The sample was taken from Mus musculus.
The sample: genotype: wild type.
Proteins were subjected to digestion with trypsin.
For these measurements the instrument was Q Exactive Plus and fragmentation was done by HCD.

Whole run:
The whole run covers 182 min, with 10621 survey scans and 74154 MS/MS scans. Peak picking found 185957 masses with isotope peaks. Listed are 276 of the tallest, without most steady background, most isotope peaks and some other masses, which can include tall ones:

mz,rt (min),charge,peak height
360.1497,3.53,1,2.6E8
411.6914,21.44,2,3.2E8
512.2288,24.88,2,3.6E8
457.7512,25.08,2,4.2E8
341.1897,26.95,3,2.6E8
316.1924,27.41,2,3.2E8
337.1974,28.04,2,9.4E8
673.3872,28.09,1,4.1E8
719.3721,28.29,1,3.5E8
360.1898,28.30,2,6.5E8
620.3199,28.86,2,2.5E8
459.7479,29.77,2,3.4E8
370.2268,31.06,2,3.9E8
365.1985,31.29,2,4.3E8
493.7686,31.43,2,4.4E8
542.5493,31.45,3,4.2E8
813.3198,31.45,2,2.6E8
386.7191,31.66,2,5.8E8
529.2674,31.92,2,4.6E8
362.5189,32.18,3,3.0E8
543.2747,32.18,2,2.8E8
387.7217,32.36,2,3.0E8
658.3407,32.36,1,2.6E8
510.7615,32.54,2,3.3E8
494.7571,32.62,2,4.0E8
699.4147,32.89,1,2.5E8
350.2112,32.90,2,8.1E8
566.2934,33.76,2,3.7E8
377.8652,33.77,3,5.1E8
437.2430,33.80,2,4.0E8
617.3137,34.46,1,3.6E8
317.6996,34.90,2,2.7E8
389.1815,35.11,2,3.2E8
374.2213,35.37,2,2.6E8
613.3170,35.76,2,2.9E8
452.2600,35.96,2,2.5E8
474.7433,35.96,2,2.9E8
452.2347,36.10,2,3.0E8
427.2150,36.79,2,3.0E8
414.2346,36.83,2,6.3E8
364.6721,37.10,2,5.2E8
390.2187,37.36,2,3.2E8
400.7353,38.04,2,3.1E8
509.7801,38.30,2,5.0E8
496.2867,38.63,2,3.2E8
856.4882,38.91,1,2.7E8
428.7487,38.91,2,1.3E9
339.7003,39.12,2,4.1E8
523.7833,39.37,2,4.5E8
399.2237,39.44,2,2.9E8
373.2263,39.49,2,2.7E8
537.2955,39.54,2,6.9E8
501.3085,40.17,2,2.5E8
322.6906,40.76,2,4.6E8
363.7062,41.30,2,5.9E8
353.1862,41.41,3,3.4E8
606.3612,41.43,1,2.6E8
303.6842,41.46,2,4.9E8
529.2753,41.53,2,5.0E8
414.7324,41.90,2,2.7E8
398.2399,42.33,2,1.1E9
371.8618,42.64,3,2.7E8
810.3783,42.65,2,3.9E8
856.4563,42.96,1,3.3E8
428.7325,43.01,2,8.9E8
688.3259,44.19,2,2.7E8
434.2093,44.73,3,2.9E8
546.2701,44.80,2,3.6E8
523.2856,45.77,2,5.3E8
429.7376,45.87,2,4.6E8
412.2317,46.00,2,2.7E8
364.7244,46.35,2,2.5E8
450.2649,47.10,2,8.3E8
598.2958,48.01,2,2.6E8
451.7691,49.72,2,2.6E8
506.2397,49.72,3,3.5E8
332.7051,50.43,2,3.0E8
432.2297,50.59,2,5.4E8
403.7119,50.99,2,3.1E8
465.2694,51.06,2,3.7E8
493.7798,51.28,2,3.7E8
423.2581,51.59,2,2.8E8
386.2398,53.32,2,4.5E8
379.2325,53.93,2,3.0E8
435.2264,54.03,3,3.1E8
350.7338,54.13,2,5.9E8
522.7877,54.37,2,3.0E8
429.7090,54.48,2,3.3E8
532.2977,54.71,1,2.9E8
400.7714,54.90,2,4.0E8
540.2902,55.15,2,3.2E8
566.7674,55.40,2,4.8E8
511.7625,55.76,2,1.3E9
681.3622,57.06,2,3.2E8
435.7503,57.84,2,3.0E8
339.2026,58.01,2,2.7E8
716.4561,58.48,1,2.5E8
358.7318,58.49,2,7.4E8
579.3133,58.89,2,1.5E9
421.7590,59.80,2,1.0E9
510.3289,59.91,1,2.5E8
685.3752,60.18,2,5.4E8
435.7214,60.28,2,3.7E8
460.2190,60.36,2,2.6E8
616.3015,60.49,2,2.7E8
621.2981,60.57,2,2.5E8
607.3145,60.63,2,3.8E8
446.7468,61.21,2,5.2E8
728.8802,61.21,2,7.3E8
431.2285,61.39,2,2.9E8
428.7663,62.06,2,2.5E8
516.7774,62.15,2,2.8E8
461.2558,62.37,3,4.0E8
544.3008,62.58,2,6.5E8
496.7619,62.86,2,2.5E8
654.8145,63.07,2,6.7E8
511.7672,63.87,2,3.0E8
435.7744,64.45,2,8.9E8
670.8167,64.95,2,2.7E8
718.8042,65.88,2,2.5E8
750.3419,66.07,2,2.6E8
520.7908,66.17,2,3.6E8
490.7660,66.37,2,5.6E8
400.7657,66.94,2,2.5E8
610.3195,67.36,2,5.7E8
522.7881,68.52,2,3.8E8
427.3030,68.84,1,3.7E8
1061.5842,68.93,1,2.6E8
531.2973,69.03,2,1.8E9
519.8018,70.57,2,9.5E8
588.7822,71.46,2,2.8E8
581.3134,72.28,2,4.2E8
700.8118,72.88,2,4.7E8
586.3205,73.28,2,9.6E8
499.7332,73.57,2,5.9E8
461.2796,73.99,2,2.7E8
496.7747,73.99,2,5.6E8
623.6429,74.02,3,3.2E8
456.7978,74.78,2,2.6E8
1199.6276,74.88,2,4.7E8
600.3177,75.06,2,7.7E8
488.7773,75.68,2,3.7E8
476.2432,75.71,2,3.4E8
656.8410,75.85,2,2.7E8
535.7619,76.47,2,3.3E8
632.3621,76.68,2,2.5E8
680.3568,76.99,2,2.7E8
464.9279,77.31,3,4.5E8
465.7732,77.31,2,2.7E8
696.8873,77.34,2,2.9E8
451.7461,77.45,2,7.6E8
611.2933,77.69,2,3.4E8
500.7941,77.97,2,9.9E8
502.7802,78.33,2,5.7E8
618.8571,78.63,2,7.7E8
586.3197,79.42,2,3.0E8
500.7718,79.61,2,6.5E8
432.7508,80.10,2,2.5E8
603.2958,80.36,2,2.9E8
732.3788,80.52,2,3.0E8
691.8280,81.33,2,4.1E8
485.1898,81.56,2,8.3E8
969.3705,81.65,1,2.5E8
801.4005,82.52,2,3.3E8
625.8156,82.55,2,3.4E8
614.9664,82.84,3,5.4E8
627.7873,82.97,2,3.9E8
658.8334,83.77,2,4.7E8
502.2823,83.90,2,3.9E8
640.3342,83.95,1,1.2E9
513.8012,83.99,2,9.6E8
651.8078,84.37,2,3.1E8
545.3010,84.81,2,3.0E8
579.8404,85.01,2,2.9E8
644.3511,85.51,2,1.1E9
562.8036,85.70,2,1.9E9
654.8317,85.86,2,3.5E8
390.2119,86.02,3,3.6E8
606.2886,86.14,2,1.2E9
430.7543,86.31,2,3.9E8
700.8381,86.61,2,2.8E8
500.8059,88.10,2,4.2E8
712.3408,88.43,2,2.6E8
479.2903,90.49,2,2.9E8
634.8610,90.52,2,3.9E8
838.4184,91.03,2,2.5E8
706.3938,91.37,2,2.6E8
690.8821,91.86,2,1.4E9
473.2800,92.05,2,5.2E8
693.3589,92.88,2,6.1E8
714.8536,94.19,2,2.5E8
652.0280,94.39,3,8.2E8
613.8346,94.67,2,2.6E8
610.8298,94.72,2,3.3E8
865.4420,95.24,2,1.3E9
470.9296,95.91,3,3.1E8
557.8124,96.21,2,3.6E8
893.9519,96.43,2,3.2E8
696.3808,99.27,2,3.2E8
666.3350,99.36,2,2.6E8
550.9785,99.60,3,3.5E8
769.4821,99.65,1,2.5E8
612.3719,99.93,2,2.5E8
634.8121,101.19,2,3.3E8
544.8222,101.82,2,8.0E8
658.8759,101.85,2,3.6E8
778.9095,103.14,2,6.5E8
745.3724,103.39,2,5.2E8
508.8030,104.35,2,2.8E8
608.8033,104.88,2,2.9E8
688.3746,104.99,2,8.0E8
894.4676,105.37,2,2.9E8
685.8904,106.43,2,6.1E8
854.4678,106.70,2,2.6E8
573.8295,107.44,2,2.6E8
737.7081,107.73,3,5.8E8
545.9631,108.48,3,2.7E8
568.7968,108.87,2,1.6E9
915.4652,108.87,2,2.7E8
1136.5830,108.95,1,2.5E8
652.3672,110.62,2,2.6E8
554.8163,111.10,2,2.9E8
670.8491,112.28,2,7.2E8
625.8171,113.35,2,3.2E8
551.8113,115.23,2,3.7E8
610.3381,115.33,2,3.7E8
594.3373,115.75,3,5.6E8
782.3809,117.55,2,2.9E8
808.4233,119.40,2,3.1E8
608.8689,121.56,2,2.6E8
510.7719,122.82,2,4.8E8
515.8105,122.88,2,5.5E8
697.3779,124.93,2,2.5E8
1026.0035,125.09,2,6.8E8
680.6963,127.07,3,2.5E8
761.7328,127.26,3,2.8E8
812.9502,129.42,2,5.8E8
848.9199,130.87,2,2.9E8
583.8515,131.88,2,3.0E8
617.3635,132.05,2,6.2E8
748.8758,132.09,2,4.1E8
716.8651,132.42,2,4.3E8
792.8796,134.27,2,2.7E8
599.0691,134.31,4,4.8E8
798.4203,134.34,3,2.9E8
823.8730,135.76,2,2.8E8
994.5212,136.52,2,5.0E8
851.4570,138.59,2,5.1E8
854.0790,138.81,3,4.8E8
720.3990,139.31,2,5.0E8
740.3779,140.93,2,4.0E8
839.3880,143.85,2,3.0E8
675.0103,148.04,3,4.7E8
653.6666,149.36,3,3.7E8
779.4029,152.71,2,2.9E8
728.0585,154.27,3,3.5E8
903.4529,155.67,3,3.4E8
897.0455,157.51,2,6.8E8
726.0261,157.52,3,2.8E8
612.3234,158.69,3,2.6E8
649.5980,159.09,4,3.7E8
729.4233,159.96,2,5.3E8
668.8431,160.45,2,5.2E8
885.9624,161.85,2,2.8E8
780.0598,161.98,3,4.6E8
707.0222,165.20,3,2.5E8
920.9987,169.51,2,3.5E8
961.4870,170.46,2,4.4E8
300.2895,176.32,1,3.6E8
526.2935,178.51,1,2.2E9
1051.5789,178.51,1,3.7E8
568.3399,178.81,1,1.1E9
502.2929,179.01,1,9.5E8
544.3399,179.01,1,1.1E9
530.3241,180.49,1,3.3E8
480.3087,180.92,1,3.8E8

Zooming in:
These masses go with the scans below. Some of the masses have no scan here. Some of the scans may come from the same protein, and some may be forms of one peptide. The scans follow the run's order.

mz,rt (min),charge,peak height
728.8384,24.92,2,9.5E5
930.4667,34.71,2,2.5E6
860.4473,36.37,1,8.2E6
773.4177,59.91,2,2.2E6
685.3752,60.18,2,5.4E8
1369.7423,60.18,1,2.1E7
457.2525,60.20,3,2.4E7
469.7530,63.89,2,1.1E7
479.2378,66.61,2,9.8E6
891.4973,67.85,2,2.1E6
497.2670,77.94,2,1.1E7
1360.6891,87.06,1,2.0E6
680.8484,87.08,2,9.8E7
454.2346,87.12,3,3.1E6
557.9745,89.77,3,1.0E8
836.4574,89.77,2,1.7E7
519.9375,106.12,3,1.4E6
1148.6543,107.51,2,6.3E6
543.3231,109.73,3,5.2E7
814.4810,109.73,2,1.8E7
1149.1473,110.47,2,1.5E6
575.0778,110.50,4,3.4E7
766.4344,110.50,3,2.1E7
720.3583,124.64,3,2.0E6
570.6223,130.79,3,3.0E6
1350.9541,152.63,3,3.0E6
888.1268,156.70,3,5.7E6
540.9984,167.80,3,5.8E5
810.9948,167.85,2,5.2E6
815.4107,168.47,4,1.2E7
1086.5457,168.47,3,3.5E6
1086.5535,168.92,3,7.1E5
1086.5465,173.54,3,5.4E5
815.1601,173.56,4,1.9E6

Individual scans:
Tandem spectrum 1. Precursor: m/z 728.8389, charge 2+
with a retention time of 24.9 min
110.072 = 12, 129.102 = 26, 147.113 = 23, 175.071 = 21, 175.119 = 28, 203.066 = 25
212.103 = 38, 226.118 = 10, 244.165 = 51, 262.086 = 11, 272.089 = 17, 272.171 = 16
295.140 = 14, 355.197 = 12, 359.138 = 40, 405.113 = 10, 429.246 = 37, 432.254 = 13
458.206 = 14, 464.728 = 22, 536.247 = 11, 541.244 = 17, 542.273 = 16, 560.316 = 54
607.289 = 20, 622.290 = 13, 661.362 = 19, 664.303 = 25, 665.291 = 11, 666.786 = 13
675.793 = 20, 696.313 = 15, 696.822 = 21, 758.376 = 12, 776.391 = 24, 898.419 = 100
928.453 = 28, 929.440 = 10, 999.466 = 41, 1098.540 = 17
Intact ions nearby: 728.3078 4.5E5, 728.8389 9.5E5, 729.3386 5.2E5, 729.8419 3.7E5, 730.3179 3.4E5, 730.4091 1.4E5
Identified fragments: 147.113 = y1 +K; 536.247 = y4 +C[+57.0215]TQ; 607.289 = y5 +A; 898.419 = y8 +PGH; 999.466 = y9 +T; 1098.540 = y10 +V; 212.103 = b2 +PN; 359.138 = b3 +M[+15.9949]; 458.206 = b4 +V; 129.102 = y1-H2O; 295.140 = b3-CH4SO; 541.244 = b5-H2O; 355.197 = int(VTPG); 110.072 = imm(H)
Suggested sequence: PNM[+15.9949]VTPGHAC[+57.0215]TQK (0.99)
From: Fructose-bisphosphate aldolase A (Aldoa, P05064)

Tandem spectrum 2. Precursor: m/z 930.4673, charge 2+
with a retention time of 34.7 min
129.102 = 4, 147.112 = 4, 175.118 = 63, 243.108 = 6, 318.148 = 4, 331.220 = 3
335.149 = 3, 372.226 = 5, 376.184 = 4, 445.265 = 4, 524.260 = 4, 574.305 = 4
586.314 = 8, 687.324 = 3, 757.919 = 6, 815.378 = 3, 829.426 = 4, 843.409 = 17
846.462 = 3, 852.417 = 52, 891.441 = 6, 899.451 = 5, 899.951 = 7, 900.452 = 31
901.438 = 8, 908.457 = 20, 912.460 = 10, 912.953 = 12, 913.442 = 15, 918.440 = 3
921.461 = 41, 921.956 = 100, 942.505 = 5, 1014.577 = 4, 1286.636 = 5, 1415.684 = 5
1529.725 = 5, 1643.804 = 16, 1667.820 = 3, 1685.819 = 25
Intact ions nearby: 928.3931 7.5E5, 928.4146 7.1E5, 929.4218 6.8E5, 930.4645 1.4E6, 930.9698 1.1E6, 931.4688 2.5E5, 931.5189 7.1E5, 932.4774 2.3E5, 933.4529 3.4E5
Identified fragments: no assignments
Suggested sequence: no reliable match

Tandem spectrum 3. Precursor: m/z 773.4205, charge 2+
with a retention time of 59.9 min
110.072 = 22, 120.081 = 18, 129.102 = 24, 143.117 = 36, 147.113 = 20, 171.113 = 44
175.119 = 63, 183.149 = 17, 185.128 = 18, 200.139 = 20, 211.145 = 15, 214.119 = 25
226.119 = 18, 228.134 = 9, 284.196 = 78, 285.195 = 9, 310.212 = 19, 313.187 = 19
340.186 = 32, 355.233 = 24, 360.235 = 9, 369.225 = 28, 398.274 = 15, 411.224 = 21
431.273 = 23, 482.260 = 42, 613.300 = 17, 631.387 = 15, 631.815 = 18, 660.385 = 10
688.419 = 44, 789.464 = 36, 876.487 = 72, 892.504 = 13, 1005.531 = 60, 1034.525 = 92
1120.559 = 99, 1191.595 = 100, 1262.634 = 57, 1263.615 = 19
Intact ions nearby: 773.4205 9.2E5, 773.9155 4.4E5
Identified fragments: 175.119 = y1 +R; 360.235 = y2 +K[+57.0215]; 431.273 = y3 +A; 631.387 = y5 +SI; 789.464 = y7 +TG; 876.487 = y8 +S; 1005.531 = y9 +E; 1120.559 = y10 +D; 1191.595 = y11 +A; 1262.634 = y12 +A; 631.815 = y12^2; 171.113 = b2 +GI; 284.196 = b3 +L; 355.233 = b4 +A; 143.117 = a2; 185.128 = int(LA)
Suggested sequence: GILAADESTGSIAK[+57.0215]R (0.90)
From: Fructose-bisphosphate aldolase A (Aldoa, P05064)

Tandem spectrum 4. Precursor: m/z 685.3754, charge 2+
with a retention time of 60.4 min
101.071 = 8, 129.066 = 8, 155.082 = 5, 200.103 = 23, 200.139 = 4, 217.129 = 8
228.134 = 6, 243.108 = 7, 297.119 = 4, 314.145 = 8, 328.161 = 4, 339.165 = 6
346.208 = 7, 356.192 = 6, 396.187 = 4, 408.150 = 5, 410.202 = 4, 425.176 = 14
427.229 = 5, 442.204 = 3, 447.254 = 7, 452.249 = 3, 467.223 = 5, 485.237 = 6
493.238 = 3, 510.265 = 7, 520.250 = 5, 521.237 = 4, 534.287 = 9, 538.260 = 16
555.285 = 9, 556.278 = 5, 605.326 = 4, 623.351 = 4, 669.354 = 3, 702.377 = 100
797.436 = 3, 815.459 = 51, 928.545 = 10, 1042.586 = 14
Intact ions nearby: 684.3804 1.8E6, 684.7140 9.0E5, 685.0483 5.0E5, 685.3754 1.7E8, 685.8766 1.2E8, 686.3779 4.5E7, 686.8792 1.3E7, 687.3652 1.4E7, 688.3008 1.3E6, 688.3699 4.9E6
Identified fragments: 346.208 = y4; 447.254 = y5 +T; 534.287 = y6 +S; 605.326 = y7 +A; 702.377 = y8 +P; 815.459 = y9 +I; 928.545 = y10 +I; 1042.586 = y11 +N; 129.066 = b2 +GA; 200.103 = b3 +A; 328.161 = b4 +Q; 442.204 = b5 +N; 555.285 = b6 +I; 200.139 = y2-H2O; 425.176 = b5-NH3; 538.260 = b6-NH3; 101.071 = a2; 228.134 = int(NI); 243.108 = int(QN); 314.145 = int(AQN); 356.192 = int(QNI); 427.229 = int(AQNI); 485.237 = int(PASTGA)
Suggested sequence: GAAQNIIPASTGAAK (0.99)
From: Glyceraldehyde-3-phosphate dehydrogenase (Gapdh, P16858)

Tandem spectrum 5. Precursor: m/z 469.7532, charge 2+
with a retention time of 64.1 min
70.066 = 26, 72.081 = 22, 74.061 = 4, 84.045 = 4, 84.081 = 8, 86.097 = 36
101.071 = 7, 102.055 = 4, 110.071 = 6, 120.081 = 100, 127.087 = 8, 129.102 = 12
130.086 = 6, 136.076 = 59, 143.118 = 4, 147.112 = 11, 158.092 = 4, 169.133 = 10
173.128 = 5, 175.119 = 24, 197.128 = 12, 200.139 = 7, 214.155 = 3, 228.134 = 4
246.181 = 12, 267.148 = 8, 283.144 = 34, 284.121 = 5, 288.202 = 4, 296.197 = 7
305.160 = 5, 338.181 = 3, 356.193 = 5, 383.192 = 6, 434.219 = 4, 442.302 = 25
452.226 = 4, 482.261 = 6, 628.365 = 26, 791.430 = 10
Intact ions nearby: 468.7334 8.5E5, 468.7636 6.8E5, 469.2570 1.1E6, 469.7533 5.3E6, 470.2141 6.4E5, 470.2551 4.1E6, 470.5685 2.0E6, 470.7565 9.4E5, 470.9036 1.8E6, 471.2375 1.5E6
Identified fragments: 147.112 = y1 +K; 246.181 = y2 +V; 442.302 = y4 +PV; 628.365 = y6 +GE; 791.430 = y7 +Y; 129.102 = y1-H2O; 130.086 = y1-NH3; 283.144 = a2; 169.133 = int(PV-CO); 197.128 = int(PV); 284.121 = int(GEP); 296.197 = int(PVV); 383.192 = int(GEPV); 70.066 = imm(P); 72.081 = imm(V); 84.045 = imm(E-H2O); 84.081 = imm(K-NH3); 102.055 = imm(E); 120.081 = imm(F); 136.076 = imm(Y)
Suggested sequence: FYGEPVVK (0.99)
From: Saccharopine dehydrogenase-like oxidoreductase (Sccpdh, Q8R127)

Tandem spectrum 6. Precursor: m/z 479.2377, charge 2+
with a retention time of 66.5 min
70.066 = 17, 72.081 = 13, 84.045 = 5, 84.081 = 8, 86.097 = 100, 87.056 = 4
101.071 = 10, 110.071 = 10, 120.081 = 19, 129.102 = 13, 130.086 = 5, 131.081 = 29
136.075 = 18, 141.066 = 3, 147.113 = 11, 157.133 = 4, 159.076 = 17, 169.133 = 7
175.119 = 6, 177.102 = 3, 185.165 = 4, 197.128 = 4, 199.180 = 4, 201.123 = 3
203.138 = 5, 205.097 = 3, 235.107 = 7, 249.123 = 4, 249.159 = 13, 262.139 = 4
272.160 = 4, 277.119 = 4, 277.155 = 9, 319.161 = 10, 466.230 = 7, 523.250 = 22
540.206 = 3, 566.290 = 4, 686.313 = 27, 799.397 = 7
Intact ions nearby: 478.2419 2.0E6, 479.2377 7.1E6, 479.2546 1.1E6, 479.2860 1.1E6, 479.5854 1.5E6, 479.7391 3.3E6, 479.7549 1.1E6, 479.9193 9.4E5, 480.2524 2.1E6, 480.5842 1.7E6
Identified fragments: 147.113 = y1 +K; 262.139 = y2 +D; 319.161 = y3 +G; 466.230 = y4 +F; 523.250 = y5 +G; 686.313 = y6 +Y; 799.397 = y7 +I; 159.076 = b2 +SA; 272.160 = b3 +I; 129.102 = y1-H2O; 130.086 = y1-NH3; 141.066 = b2-H2O; 131.081 = a2; 177.102 = int(GF-CO); 205.097 = int(GF); 249.159 = int(IY-CO); 277.155 = int(IY); 84.081 = imm(K-NH3); 86.097 = imm(L/I); 120.081 = imm(F); 136.075 = imm(Y)
Suggested sequence: SAIYGFGDK (0.99)
From: Saccharopine dehydrogenase-like oxidoreductase (Sccpdh, Q8R127)

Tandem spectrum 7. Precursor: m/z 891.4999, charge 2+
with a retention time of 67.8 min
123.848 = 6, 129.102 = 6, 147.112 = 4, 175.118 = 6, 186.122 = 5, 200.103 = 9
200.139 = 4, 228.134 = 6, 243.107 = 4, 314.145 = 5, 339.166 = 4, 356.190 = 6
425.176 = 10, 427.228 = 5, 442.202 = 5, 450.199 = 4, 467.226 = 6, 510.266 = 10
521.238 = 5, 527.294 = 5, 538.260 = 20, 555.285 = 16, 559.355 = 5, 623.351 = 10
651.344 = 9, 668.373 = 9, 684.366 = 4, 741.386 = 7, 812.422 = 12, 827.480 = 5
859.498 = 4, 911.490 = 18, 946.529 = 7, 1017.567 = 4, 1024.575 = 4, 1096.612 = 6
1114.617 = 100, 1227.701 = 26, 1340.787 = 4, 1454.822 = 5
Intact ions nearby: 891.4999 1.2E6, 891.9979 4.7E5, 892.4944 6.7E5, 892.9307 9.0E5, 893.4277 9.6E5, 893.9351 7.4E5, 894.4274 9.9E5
Relative to scan 4, the neutral mass is about 412.25 Da heavier. The peaks in common include scan 4's b3, b5 and b6. Shifted by that mass: scan 4's y5 to 859.498 (y9 here), y6 to 946.529 (y10 here), y7 to 1017.567 (y11 here), y8 to 1114.617 (y12 here), y9 to 1227.701 (y13 here).
Identified fragments: 147.112 = y1 +K; 559.355 = y5; 859.498 = y9; 946.529 = y10 +S; 1017.567 = y11 +A; 1114.617 = y12 +P; 1227.701 = y13 +I; 1340.787 = y14 +I; 1454.822 = y15 +N; 200.103 = b3 +GAA; 442.202 = b5 +QN; 555.285 = b6 +I; 668.373 = b7 +I; 129.102 = y1-H2O; 186.122 = y2-H2O; 1096.612 = y12-H2O; 425.176 = b5-NH3; 538.260 = b6-NH3; 651.344 = b7-NH3; 527.294 = a6; 200.139 = int(NI-CO); 228.134 = int(NI); 243.107 = int(QN); 314.145 = int(AQN); 356.190 = int(QNI); 427.228 = int(AQNI)
Suggested sequence: GAAQNIIPASTGAAK[+57.0215]AVGK (0.70)
From: Glyceraldehyde-3-phosphate dehydrogenase (Gapdh, P16858), if the peptide is right

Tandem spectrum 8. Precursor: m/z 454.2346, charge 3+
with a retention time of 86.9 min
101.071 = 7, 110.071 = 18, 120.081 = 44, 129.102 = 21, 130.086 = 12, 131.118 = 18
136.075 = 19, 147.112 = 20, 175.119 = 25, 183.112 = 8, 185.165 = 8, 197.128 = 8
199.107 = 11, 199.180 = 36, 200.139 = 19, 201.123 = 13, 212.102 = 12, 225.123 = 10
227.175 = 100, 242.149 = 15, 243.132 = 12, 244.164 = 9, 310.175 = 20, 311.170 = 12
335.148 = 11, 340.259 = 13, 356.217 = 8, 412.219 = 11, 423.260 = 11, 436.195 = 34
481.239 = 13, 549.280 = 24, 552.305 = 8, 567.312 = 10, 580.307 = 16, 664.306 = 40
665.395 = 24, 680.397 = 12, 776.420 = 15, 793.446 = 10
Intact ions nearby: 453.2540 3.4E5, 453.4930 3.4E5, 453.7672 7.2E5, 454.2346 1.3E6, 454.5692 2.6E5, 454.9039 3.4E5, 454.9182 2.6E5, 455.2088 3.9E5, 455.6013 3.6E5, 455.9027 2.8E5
Identified fragments: 175.119 = y1 +R; 335.148 = y2 +C[+57.0215]; 436.195 = y3 +T; 549.280 = y4 +L; 664.306 = y5 +D; 199.107 = b2 +TP; 412.219 = b4 +NV; 481.239 = b5-H2O; 580.307 = b6-H2O; 311.170 = int(PNV)
Suggested sequence: TPNVSVVDLTC[+57.0215]R (0.99)
From: Glyceraldehyde-3-phosphate dehydrogenase (Gapdh, P16858) (or a close relative)

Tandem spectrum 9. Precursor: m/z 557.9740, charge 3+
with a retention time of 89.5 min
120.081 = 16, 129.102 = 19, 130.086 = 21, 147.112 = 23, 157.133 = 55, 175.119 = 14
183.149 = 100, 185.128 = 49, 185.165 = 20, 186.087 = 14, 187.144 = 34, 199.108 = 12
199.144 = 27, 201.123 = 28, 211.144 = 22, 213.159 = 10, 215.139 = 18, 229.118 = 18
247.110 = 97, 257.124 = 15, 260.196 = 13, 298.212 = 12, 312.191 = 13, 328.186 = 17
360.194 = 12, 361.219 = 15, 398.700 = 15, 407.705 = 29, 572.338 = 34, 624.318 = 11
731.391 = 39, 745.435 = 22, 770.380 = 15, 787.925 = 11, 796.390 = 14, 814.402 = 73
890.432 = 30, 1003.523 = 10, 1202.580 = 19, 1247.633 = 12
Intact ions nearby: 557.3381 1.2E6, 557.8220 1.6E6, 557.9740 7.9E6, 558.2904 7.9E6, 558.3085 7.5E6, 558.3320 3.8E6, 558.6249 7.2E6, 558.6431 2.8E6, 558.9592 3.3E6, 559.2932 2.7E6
Identified fragments: 147.112 = y1 +K; 260.196 = y2 +I; 1247.633 = y10; 624.318 = y10^2; 731.391 = y12^2 +TI; 787.925 = y13^2 +I; 211.144 = b2 +PI; 312.191 = b3 +T; 572.338 = b5 +IF; 129.102 = y1-H2O; 130.086 = y1-NH3; 183.149 = a2; 120.081 = imm(F)
Suggested sequence: PITIFQERDPTNIK (0.99)
From: Glyceraldehyde-3-phosphate dehydrogenase (Gapdh, P16858)

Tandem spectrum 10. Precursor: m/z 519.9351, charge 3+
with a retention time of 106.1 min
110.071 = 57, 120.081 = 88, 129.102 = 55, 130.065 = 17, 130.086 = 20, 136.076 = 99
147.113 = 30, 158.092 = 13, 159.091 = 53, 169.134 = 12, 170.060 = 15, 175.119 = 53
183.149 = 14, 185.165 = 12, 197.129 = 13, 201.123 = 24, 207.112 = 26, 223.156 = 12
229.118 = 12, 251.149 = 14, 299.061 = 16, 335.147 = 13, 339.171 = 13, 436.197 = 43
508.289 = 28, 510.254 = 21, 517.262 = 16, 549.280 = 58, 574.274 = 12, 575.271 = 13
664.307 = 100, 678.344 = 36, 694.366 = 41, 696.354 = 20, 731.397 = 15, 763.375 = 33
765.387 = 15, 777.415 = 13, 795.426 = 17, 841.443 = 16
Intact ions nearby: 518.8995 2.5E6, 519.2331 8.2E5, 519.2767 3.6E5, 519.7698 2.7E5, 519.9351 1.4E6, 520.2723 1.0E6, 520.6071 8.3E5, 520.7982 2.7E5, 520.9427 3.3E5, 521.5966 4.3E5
Against scan 8, the neutral mass is about 197.10 Da heavier. Recurring here: that scan's y1, y2, y3, y4 and y5.
Identified fragments: 175.119 = y1 +R; 335.147 = y2 +C[+57.0215]; 436.197 = y3 +T; 549.280 = y4 +L; 664.307 = y5 +D; 763.375 = y6 +V; 197.129 = b2 +VP; 510.254 = b5 +TPN[+0.9840]; 696.354 = b7 +VS; 795.426 = b8 +V; 158.092 = y1-NH3; 678.344 = b7-H2O; 777.415 = b8-H2O; 169.134 = a2
Suggested sequence: VPTPN[+0.9840]VSVVDLTC[+57.0215]R (0.95)
From: Glyceraldehyde-3-phosphate dehydrogenase (Gapdh, P16858) (or a close relative)

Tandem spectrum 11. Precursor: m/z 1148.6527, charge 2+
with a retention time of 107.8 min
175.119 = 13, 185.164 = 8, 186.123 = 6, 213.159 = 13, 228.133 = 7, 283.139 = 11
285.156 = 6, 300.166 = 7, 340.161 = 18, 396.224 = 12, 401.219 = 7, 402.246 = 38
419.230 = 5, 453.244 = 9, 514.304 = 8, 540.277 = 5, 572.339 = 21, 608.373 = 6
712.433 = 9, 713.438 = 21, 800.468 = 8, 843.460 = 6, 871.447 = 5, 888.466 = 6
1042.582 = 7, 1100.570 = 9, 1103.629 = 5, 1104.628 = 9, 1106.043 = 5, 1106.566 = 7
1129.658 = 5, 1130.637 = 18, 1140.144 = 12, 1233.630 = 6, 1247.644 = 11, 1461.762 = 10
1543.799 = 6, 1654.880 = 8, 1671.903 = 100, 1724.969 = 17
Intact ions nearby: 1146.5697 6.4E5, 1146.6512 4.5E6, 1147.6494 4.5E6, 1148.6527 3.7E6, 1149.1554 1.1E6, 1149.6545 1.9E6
Identified fragments: 572.339 = y5; 843.460 = y7 +RD; 1100.570 = y9 +QE; 1247.644 = y10 +F; 1461.762 = y12 +TI; 1671.903 = y14 +PI; 1042.582 = y18^2; 213.159 = b2 +LV; 1724.969 = b15; 1654.880 = y14-NH3; 608.373 = b6-NH3; 185.164 = a2; 1140.144 = prec-NH3^2; 186.123 = int(GK); 228.133 = int(IN); 285.156 = int(ING); 300.166 = int(NGK)
Suggested sequence: LVINGKPITIFQERDPTNIK (0.90)
From: Glyceraldehyde-3-phosphate dehydrogenase (Gapdh, P16858)

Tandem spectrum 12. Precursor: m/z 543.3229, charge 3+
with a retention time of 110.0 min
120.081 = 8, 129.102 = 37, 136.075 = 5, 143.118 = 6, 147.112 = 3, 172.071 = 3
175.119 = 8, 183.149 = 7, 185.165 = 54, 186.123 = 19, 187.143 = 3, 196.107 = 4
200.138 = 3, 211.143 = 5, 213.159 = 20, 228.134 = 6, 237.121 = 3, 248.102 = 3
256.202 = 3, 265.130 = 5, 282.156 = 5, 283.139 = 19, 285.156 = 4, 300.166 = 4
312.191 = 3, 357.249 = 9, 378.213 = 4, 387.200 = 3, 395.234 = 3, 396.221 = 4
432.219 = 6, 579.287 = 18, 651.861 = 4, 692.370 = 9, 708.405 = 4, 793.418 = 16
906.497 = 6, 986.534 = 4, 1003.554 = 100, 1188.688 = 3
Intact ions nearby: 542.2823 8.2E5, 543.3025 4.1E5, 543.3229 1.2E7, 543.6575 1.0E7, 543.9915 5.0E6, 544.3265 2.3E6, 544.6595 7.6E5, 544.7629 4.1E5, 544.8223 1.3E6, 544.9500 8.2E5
Against scan 11, the neutral mass is about 668.34 Da lighter. Recurring here: scan 11's b2. Moved by the same mass: that scan's y7 to 175.119 (y1 here), y9 to 432.219 (y3 here), y10 to 579.287 (y4 here), y12 to 793.418 (y6 here), y14 to 1003.554 (y8 here).
Identified fragments: 175.119 = y1 +R; 432.219 = y3 +QE; 579.287 = y4 +F; 692.370 = y5 +I; 793.418 = y6 +T; 906.497 = y7 +I; 1003.554 = y8 +P; 651.861 = y11^2 +NGK; 708.405 = y12^2 +I; 213.159 = b2 +LV; 986.534 = y8-NH3; 185.165 = a2; 172.071 = int(NG); 183.149 = int(PI-CO); 186.123 = int(GK); 200.138 = int(IN-CO); 211.143 = int(PI); 228.134 = int(IN); 285.156 = int(ING); 300.166 = int(NGK); 312.191 = int(PIT); 120.081 = imm(F)
Suggested sequence: LVINGKPITIFQER (0.99)
From: Glyceraldehyde-3-phosphate dehydrogenase (Gapdh, P16858)

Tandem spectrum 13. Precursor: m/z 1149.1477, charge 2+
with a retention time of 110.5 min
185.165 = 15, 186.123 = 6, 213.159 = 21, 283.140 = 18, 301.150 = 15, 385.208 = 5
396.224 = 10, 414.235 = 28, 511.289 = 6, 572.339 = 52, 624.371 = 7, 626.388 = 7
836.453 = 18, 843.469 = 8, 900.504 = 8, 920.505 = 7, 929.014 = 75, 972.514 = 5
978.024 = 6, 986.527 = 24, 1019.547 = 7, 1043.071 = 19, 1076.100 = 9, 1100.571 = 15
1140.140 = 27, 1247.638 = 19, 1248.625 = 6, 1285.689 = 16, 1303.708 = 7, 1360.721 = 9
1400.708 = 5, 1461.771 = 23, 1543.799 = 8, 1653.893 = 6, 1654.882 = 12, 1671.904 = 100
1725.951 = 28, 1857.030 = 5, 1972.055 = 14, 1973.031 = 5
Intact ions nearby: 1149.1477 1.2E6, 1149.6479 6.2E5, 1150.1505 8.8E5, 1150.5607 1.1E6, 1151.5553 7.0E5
Against scan 11, the neutral mass is about 0.99 Da heavier. Recurring here: scan 11's b2, y5, y7, y9, y10, y12 and y14. Shifted by that mass, divided by the ion's charge: that scan's b15 to 1725.951, y18^2 to 1043.071.
Identified fragments: 572.339 = y5; 843.469 = y7 +RD; 972.514 = y8 +E; 1100.571 = y9 +Q; 1247.638 = y10 +F; 1360.721 = y11 +I; 1461.771 = y12 +T; 1671.904 = y14 +PI; 836.453 = y14^2; 900.504 = y15^2 +K; 1857.030 = y16 +G; 929.014 = y16^2; 1972.055 = y17 +N[+0.9840]; 986.527 = y17^2; 1043.071 = y18^2 +I; 213.159 = b2 +LV; 626.388 = b6; 1725.951 = b15; 1019.547 = b18^2 +PTN; 1076.100 = b19^2 +I; 1653.893 = y14-H2O; 1654.882 = y14-NH3; 920.505 = y16-NH3^2; 978.024 = y17-NH3^2; 185.165 = a2; 1140.140 = prec-H2O^2; 186.123 = int(GK); 301.150 = int(N[+0.9840]GK); 385.208 = int(VIN[+0.9840]G); 414.235 = int(IN[+0.9840]GK)
Suggested sequence: LVIN[+0.9840]GKPITIFQERDPTNIK (0.99)
From: Glyceraldehyde-3-phosphate dehydrogenase (Gapdh, P16858)

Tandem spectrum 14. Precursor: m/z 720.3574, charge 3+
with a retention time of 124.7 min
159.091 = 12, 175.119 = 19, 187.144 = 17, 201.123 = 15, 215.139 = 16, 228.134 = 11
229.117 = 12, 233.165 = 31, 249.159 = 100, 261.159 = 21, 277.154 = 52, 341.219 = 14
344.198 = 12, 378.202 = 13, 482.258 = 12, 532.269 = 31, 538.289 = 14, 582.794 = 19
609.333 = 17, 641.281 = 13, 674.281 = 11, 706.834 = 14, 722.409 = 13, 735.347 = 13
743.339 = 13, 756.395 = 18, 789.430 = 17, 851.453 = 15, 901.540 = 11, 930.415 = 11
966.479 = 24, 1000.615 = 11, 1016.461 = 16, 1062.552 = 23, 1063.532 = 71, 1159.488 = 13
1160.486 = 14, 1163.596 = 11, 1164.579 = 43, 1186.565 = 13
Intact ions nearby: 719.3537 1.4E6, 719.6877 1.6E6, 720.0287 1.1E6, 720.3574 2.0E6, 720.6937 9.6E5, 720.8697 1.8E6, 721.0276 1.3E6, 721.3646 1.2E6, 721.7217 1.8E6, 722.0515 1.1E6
Identified fragments: 743.339 = y6; 1016.461 = y8 +C[+57.0215]I; 1186.565 = y10 +GL; 706.834 = y12^2 +PE; 735.347 = y13^2 +G; 261.159 = b2 +FL; 344.198 = b3-H2O; 233.165 = a2; 159.091 = imm(W)
Suggested sequence: FLTINTGPEGLC[+57.0215]IHDGTWK (0.90)
From: Saccharopine dehydrogenase-like oxidoreductase (Sccpdh, Q8R127)

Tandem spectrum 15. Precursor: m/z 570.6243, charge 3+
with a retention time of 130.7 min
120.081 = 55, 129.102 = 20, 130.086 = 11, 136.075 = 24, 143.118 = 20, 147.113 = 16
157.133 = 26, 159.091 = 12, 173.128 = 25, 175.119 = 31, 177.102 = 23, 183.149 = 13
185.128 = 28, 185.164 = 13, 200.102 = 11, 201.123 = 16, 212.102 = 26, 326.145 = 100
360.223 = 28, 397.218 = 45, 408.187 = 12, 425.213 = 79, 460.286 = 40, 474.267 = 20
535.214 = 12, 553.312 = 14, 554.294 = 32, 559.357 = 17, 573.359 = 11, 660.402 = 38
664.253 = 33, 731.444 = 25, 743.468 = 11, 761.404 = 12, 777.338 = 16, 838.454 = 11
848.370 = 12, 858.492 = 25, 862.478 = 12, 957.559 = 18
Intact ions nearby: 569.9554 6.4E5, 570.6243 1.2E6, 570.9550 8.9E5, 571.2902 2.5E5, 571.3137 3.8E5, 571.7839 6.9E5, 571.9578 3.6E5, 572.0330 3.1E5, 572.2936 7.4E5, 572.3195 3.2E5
Identified fragments: 175.119 = y1 +R; 460.286 = y4 +TAL; 559.357 = y5 +V; 660.402 = y6 +T; 731.444 = y7 +A; 862.478 = y8 +M; 535.214 = b4; 664.253 = b5 +E; 777.338 = b6 +I; 848.370 = b7 +A; 177.102 = a1; 120.081 = imm(F)
Suggested sequence: [+57.0215]-FSNEEIAMATVTALR (0.70)
From: Fructose-bisphosphate aldolase A (Aldoa, P05064), if the peptide is right

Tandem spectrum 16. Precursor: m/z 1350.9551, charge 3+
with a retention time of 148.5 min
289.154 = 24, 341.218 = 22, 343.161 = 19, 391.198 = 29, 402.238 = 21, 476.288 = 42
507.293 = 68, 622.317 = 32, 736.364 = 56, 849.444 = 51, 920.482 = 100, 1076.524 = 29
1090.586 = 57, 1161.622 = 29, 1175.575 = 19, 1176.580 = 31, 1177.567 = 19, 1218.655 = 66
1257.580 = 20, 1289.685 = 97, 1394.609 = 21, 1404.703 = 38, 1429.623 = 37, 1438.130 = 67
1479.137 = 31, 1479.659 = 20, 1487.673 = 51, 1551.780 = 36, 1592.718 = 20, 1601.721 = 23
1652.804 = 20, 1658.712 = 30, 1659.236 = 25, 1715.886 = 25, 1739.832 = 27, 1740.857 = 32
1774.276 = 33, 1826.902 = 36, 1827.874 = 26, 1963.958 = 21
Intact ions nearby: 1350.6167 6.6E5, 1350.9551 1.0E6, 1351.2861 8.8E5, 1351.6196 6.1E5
Identified fragments: 507.293 = y4; 622.317 = y5 +D; 736.364 = y6 +N; 849.444 = y7 +L; 920.482 = y8 +A; 1090.586 = y10 +GI; 1161.622 = y11 +A; 1218.655 = y12 +G; 1289.685 = y13 +A; 1404.703 = y14 +D; 1551.780 = y15 +F; 1652.804 = y16 +T; 1739.832 = y17 +S; 1826.902 = y18 +S; 1963.958 = y19 +H; 1394.609 = y26^2; 1438.130 = y27^2 +S; 1487.673 = y28^2 +V; 1658.712 = y31^2 +DQV; 341.218 = b4; 1076.524 = b10; 1175.575 = b11 +V; 1429.623 = y27-NH3^2; 1479.137 = y28-NH3^2; 1592.718 = b31-NH3^2; 343.161 = int(DQV); 1176.580 = b11 iso1
Suggested sequence: GILGYTEDQVVSC[+57.0215]DFNSNSHSSTFDAGAGIALNDNFVK via the M+1 peak (0.50); GILGYTEDQ[+0.9840]VVSC[+57.0215]DFNSNSHSSTFDAGAGIALNDNFVK (0.30)
The 1 Da shift has two readings: isotope or deamidation.
From: Glyceraldehyde-3-phosphate dehydrogenase (Gapdh, P16858), if the peptide is right

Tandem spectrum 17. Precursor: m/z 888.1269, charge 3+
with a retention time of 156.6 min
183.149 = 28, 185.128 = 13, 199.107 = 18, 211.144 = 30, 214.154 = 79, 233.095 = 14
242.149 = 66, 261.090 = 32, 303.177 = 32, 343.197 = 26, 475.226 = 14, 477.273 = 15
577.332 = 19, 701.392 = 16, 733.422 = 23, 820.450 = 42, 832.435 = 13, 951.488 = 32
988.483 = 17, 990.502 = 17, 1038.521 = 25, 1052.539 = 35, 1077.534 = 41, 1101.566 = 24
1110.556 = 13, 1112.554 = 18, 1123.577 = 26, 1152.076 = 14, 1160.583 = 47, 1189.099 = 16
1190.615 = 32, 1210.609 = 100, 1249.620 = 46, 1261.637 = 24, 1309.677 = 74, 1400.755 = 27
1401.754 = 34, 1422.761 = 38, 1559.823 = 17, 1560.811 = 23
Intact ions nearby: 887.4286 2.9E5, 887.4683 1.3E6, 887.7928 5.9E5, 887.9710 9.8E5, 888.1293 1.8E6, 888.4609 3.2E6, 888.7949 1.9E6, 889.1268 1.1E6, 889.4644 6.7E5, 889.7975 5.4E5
Identified fragments: 577.332 = y5; 733.422 = y7 +GV; 820.450 = y8 +S; 951.488 = y9 +M; 1052.539 = y10 +T; 1123.577 = y11 +A; 1210.609 = y12 +S; 1309.677 = y13 +V; 1422.761 = y14 +L; 1559.823 = y15 +H; 1160.583 = y22^2; 242.149 = b2 +[+57.0215]-LA; 343.197 = b3 +T; 1152.076 = y22-NH3^2; 214.154 = a2; 199.107 = int(TP); 233.095 = int(TM)
Suggested sequence: [+57.0215]-LATPTYGDLNHLVSATMSGVTTSLR (0.75)
From: Tubulin beta-3 chain (Tubb3, Q9ERD7), if the peptide is right

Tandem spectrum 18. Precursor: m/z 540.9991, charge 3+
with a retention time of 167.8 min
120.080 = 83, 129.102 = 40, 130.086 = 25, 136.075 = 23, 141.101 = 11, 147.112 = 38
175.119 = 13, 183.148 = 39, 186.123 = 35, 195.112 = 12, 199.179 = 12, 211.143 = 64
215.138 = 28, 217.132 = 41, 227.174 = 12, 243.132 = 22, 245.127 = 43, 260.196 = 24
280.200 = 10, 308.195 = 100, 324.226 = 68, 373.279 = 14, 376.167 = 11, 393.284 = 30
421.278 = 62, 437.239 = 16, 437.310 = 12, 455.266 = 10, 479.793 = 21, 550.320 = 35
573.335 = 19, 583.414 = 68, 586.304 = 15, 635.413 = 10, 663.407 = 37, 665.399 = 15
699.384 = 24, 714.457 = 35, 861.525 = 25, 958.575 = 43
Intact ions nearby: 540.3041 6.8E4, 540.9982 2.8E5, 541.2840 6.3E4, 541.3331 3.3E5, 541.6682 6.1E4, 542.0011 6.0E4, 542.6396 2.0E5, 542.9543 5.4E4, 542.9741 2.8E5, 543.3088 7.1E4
Identified fragments: 147.112 = y1 +K; 260.196 = y2 +I; 373.279 = y3 +L; 583.414 = y5 +PL; 714.457 = y6 +M; 861.525 = y7 +F; 958.575 = y8 +P; 479.793 = y8^2; 243.132 = b2 +LE; 437.239 = b4 +PP; 550.320 = b5 +L; 663.407 = b6 +I; 129.102 = y1-H2O; 130.086 = y1-NH3; 215.138 = a2; 635.413 = a6; 183.148 = int(PL-CO); 195.112 = int(PP); 199.179 = int(LI-CO); 211.143 = int(PL); 217.132 = int(PF-CO); 227.174 = int(LI); 245.127 = int(PF); 308.195 = int(PPL); 324.226 = int(PLI); 376.167 = int(PFM); 421.278 = int(PPLI); 437.310 = int(PLLI); 455.266 = int(MPLL); 586.304 = int(PFMPL); 665.399 = int(PPLIPF); 699.384 = int(PLIPFM); 120.080 = imm(F)
Suggested sequence: LEPPLIPFMPLLIK (0.99)
From: Rap guanine nucleotide exchange factor 4 (Rapgef4, Q9EQZ6)

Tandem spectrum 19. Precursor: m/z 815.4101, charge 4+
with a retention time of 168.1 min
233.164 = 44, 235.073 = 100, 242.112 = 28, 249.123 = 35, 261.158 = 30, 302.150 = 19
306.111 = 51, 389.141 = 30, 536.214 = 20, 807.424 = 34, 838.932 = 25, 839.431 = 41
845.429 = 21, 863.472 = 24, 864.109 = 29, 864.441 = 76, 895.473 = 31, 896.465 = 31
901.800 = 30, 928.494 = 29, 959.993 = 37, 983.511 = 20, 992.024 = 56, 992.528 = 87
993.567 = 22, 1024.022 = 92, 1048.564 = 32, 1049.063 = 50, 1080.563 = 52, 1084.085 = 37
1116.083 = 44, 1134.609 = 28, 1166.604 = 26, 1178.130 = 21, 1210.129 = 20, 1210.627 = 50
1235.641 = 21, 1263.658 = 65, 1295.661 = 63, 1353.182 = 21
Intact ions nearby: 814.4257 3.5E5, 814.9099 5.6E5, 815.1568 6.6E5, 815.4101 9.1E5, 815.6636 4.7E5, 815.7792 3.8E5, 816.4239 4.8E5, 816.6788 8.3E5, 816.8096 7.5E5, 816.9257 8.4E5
Identified fragments: 838.932 = y13^2; 895.473 = y14^2 +L; 959.993 = y15^2 +E; 1024.022 = y16^2 +Q; 1080.563 = y17^2 +I; 1116.083 = y18^2 +A; 1166.604 = y19^2 +T; 1210.129 = y20^2 +S; 1295.661 = y22^2 +GN; 864.109 = y22^3; 901.800 = y23^3 +I; 306.111 = b3 +MSS; 863.472 = y14-CH4SO^2; 992.024 = y16-CH4SO^2; 1048.564 = y17-CH4SO^2; 1084.085 = y18-CH4SO^2; 1134.609 = y19-CH4SO^2; 1178.130 = y20-CH4SO^2; 1263.658 = y22-CH4SO^2; 536.214 = b5-H2O; 839.431 = y13^2 iso1; 864.441 = y22^3 iso1; 992.528 = y16-CH4SO^2 iso1; 1049.063 = y17-CH4SO^2 iso1; 1210.627 = y20^2 iso1
Suggested sequence: MSSTFIGNSTAIQELFKRISEQFTAM[+15.9949]FR via the M+2 peak (0.90)
From: Tubulin beta-3 chain (Tubb3, Q9ERD7)

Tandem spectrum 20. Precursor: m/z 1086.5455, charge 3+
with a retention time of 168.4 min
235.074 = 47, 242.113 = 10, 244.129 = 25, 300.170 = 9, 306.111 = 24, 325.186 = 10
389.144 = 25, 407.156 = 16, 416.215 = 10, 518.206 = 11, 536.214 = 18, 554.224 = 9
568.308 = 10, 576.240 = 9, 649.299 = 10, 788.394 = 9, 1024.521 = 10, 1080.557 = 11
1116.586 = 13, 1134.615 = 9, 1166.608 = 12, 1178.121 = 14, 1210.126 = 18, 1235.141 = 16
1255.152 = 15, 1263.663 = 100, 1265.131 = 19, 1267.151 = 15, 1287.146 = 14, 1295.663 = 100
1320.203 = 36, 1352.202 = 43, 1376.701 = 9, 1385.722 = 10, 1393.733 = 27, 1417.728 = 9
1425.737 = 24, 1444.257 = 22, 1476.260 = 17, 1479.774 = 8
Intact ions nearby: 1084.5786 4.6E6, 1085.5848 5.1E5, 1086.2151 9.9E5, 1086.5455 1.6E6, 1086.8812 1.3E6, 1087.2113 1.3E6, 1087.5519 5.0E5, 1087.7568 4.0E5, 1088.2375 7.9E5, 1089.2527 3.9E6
Identified fragments: 1080.557 = y17^2; 1166.608 = y19^2 +TA; 1210.126 = y20^2 +S; 1267.151 = y21^2 +N; 1295.663 = y22^2 +G; 1352.202 = y23^2 +I; 1425.737 = y24^2 +F; 1476.260 = y25^2 +T; 306.111 = b3 +MSS; 407.156 = b4 +T; 554.224 = b5 +F; 1235.141 = b22^2; 1134.615 = y19-CH4SO^2; 1178.121 = y20-CH4SO^2; 1263.663 = y22-CH4SO^2; 1287.146 = y22-NH3^2; 1320.203 = y23-CH4SO^2; 1393.733 = y24-CH4SO^2; 1444.257 = y25-CH4SO^2; 389.144 = b4-H2O; 536.214 = b5-H2O; 649.299 = b6-H2O
Suggested sequence: MSSTFIGNSTAIQELFKRISEQFTAM[+15.9949]FR via the M+1 peak (0.90)
From: Tubulin beta-3 chain (Tubb3, Q9ERD7)

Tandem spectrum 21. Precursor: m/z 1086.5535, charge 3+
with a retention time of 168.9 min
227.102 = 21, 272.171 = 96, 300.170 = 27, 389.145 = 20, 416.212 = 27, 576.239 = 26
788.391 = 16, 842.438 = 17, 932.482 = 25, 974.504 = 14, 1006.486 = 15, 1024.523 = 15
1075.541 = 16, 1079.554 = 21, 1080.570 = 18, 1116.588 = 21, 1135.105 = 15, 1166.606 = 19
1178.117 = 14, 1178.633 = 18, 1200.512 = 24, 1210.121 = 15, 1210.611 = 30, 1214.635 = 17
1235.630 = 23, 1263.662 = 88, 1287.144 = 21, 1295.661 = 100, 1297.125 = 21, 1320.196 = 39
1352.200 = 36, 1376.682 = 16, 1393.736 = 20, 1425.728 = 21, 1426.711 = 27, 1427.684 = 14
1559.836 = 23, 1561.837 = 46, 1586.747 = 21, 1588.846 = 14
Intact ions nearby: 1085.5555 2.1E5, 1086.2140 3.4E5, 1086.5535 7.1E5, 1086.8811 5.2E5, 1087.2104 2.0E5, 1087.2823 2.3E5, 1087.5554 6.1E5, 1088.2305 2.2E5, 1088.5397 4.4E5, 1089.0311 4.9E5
Identified fragments: 788.391 = y6; 1080.570 = y17^2; 1166.606 = y19^2 +TA; 1210.121 = y20^2 +S; 1295.661 = y22^2 +GN; 1352.200 = y23^2 +I; 1425.728 = y24^2 +F; 1263.662 = y22-CH4SO^2; 1287.144 = y22-NH3^2; 1320.196 = y23-CH4SO^2; 1393.736 = y24-CH4SO^2; 389.145 = b4-H2O
Suggested sequence: MSSTFIGNSTAIQELFKRISEQFTAM[+15.9949]FR via the M+1 peak (0.90)
From: Tubulin beta-3 chain (Tubb3, Q9ERD7)

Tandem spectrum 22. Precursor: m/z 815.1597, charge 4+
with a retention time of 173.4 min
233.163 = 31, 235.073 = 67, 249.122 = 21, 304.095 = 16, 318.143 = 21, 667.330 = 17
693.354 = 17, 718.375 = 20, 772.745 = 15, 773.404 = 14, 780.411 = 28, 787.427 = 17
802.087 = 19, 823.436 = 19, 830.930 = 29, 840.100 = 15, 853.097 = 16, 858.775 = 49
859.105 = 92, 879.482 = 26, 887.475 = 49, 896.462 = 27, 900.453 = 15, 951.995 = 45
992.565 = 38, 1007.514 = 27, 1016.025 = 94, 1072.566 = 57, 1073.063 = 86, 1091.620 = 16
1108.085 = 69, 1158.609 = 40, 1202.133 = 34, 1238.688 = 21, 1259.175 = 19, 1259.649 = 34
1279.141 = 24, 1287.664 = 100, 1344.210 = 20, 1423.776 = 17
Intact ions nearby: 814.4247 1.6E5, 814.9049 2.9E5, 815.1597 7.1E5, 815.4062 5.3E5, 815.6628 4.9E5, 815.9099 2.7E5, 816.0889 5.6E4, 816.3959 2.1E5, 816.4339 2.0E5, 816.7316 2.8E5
Identified fragments: 900.453 = y7; 693.354 = y11^2; 830.930 = y13^2 +FK; 887.475 = y14^2 +L; 951.995 = y15^2 +E; 1016.025 = y16^2 +Q; 1072.566 = y17^2 +I; 1108.085 = y18^2 +A; 1158.609 = y19^2 +T; 772.745 = y19^3; 1202.133 = y20^2 +S; 1287.664 = y22^2 +GN; 858.775 = y22^3; 1344.210 = y23^2 +I; 896.462 = y23^3; 235.073 = b2 +M[+15.9949]S; 1007.514 = y16-NH3^2; 1279.141 = y22-NH3^2; 304.095 = b3-H2O; 249.122 = int(TF); 859.105 = y22^3 iso1; 1073.063 = y17^2 iso1
Suggested sequence: M[+15.9949]SSTFIGNSTAIQELFKRISEQFTAMFR via the M+1 peak (0.90)
From: Tubulin beta-3 chain (Tubb3, Q9ERD7)

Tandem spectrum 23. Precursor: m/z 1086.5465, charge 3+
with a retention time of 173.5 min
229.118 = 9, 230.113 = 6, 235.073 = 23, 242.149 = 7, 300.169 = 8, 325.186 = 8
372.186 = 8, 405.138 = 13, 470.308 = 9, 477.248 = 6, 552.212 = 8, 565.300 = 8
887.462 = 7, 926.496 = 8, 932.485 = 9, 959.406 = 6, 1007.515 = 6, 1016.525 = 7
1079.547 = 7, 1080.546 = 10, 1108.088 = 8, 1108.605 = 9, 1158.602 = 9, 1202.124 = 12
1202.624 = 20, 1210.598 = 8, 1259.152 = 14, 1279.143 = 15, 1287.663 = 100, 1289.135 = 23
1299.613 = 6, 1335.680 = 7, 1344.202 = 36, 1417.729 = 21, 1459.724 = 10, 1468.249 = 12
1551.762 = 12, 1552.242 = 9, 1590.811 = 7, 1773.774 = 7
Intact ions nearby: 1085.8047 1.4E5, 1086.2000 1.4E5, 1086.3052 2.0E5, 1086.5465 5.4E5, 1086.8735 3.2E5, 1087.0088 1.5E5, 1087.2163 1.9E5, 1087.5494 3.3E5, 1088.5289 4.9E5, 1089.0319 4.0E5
Identified fragments: 887.462 = y14^2; 1108.088 = y18^2; 1158.602 = y19^2 +T; 1202.124 = y20^2 +S; 1259.152 = y21^2 +N; 1287.663 = y22^2 +G; 1344.202 = y23^2 +I; 1417.729 = y24^2 +F; 235.073 = b2 +M[+15.9949]S; 1468.249 = b26^2; 1007.515 = y16-NH3^2; 1279.143 = y22-NH3^2; 1335.680 = y23-NH3^2; 405.138 = b4-H2O; 552.212 = b5-H2O; 1459.724 = b26-NH3^2; 1080.546 = prec-NH3^3; 242.149 = int(IQ); 372.186 = int(IGNS); 1202.624 = y20^2 iso1
Suggested sequence: M[+15.9949]SSTFIGNSTAIQELFKRISEQFTAMFR via the M+1 peak (0.90)
From: Tubulin beta-3 chain (Tubb3, Q9ERD7)

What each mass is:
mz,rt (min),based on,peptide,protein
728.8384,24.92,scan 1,PNM[+15.9949]VTPGHAC[+57.0215]TQK,Aldoa
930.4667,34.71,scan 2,no label,-
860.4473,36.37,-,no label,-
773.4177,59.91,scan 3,GILAADESTGSIAK[+57.0215]R,Aldoa
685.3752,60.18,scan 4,GAAQNIIPASTGAAK,Gapdh
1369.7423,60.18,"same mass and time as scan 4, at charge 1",GAAQNIIPASTGAAK,Gapdh
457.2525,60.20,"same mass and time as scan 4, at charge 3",GAAQNIIPASTGAAK,Gapdh
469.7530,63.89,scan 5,FYGEPVVK,Sccpdh
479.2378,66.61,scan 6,SAIYGFGDK,Sccpdh
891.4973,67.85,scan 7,GAAQNIIPASTGAAK[+57.0215]AVGK (uncertain),"Gapdh, if the peptide is right"
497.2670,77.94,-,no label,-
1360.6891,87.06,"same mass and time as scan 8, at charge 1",TPNVSVVDLTC[+57.0215]R,Gapdh (or a close relative)
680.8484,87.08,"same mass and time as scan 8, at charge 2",TPNVSVVDLTC[+57.0215]R,Gapdh (or a close relative)
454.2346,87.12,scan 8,TPNVSVVDLTC[+57.0215]R,Gapdh (or a close relative)
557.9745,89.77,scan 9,PITIFQERDPTNIK,Gapdh
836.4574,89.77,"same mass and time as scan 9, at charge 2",PITIFQERDPTNIK,Gapdh
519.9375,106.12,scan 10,VPTPN[+0.9840]VSVVDLTC[+57.0215]R,Gapdh (or a close relative)
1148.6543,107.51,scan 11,LVINGKPITIFQERDPTNIK,Gapdh
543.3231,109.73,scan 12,LVINGKPITIFQER,Gapdh
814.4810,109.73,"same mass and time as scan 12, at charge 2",LVINGKPITIFQER,Gapdh
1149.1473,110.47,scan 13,LVIN[+0.9840]GKPITIFQERDPTNIK,Gapdh
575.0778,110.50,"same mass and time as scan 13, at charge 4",LVIN[+0.9840]GKPITIFQERDPTNIK,Gapdh
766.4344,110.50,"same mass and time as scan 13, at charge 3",LVIN[+0.9840]GKPITIFQERDPTNIK,Gapdh
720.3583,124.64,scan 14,FLTINTGPEGLC[+57.0215]IHDGTWK,Sccpdh
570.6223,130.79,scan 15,[+57.0215]-FSNEEIAMATVTALR (uncertain),"Aldoa, if the peptide is right"
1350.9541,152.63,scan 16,GILGYTEDQVVSC[+57.0215]DFNSNSHSSTFDAGAGIALNDNFVK via the M+1 peak (only a guess),"Gapdh, if the peptide is right"
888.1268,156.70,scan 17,[+57.0215]-LATPTYGDLNHLVSATMSGVTTSLR (uncertain),"Tubb3, if the peptide is right"
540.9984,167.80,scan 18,LEPPLIPFMPLLIK,Rapgef4
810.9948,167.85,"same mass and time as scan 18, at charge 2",LEPPLIPFMPLLIK,Rapgef4
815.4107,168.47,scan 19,MSSTFIGNSTAIQELFKRISEQFTAM[+15.9949]FR via the M+2 peak,Tubb3
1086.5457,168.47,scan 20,MSSTFIGNSTAIQELFKRISEQFTAM[+15.9949]FR via the M+1 peak,Tubb3
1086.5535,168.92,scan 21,MSSTFIGNSTAIQELFKRISEQFTAM[+15.9949]FR via the M+1 peak,Tubb3
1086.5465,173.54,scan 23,M[+15.9949]SSTFIGNSTAIQELFKRISEQFTAMFR via the M+1 peak,Tubb3
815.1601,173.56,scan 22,M[+15.9949]SSTFIGNSTAIQELFKRISEQFTAMFR via the M+1 peak,Tubb3

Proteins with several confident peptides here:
- Scans 1 and 3: 2 peptides of Fructose-bisphosphate aldolase A (Aldoa, P05064). These scans cover residues 29-43 and 231-243 of its 364 residues. Scan 15 may belong here too.
- Scans 4, 8, 9, 10, 11, 12 and 13: 6 peptides of Glyceraldehyde-3-phosphate dehydrogenase (Gapdh, P16858). These scans cover residues 65-84, 199-213 and 233-246 of its 333 residues. 2 of the peptides could also come from a close relative. Scans 7 and 16 may belong here too.
- Scans 5, 6 and 14: 3 peptides of Saccharopine dehydrogenase-like oxidoreductase (Sccpdh, Q8R127). These scans cover residues 104-111 and 180-207 of its 429 residues.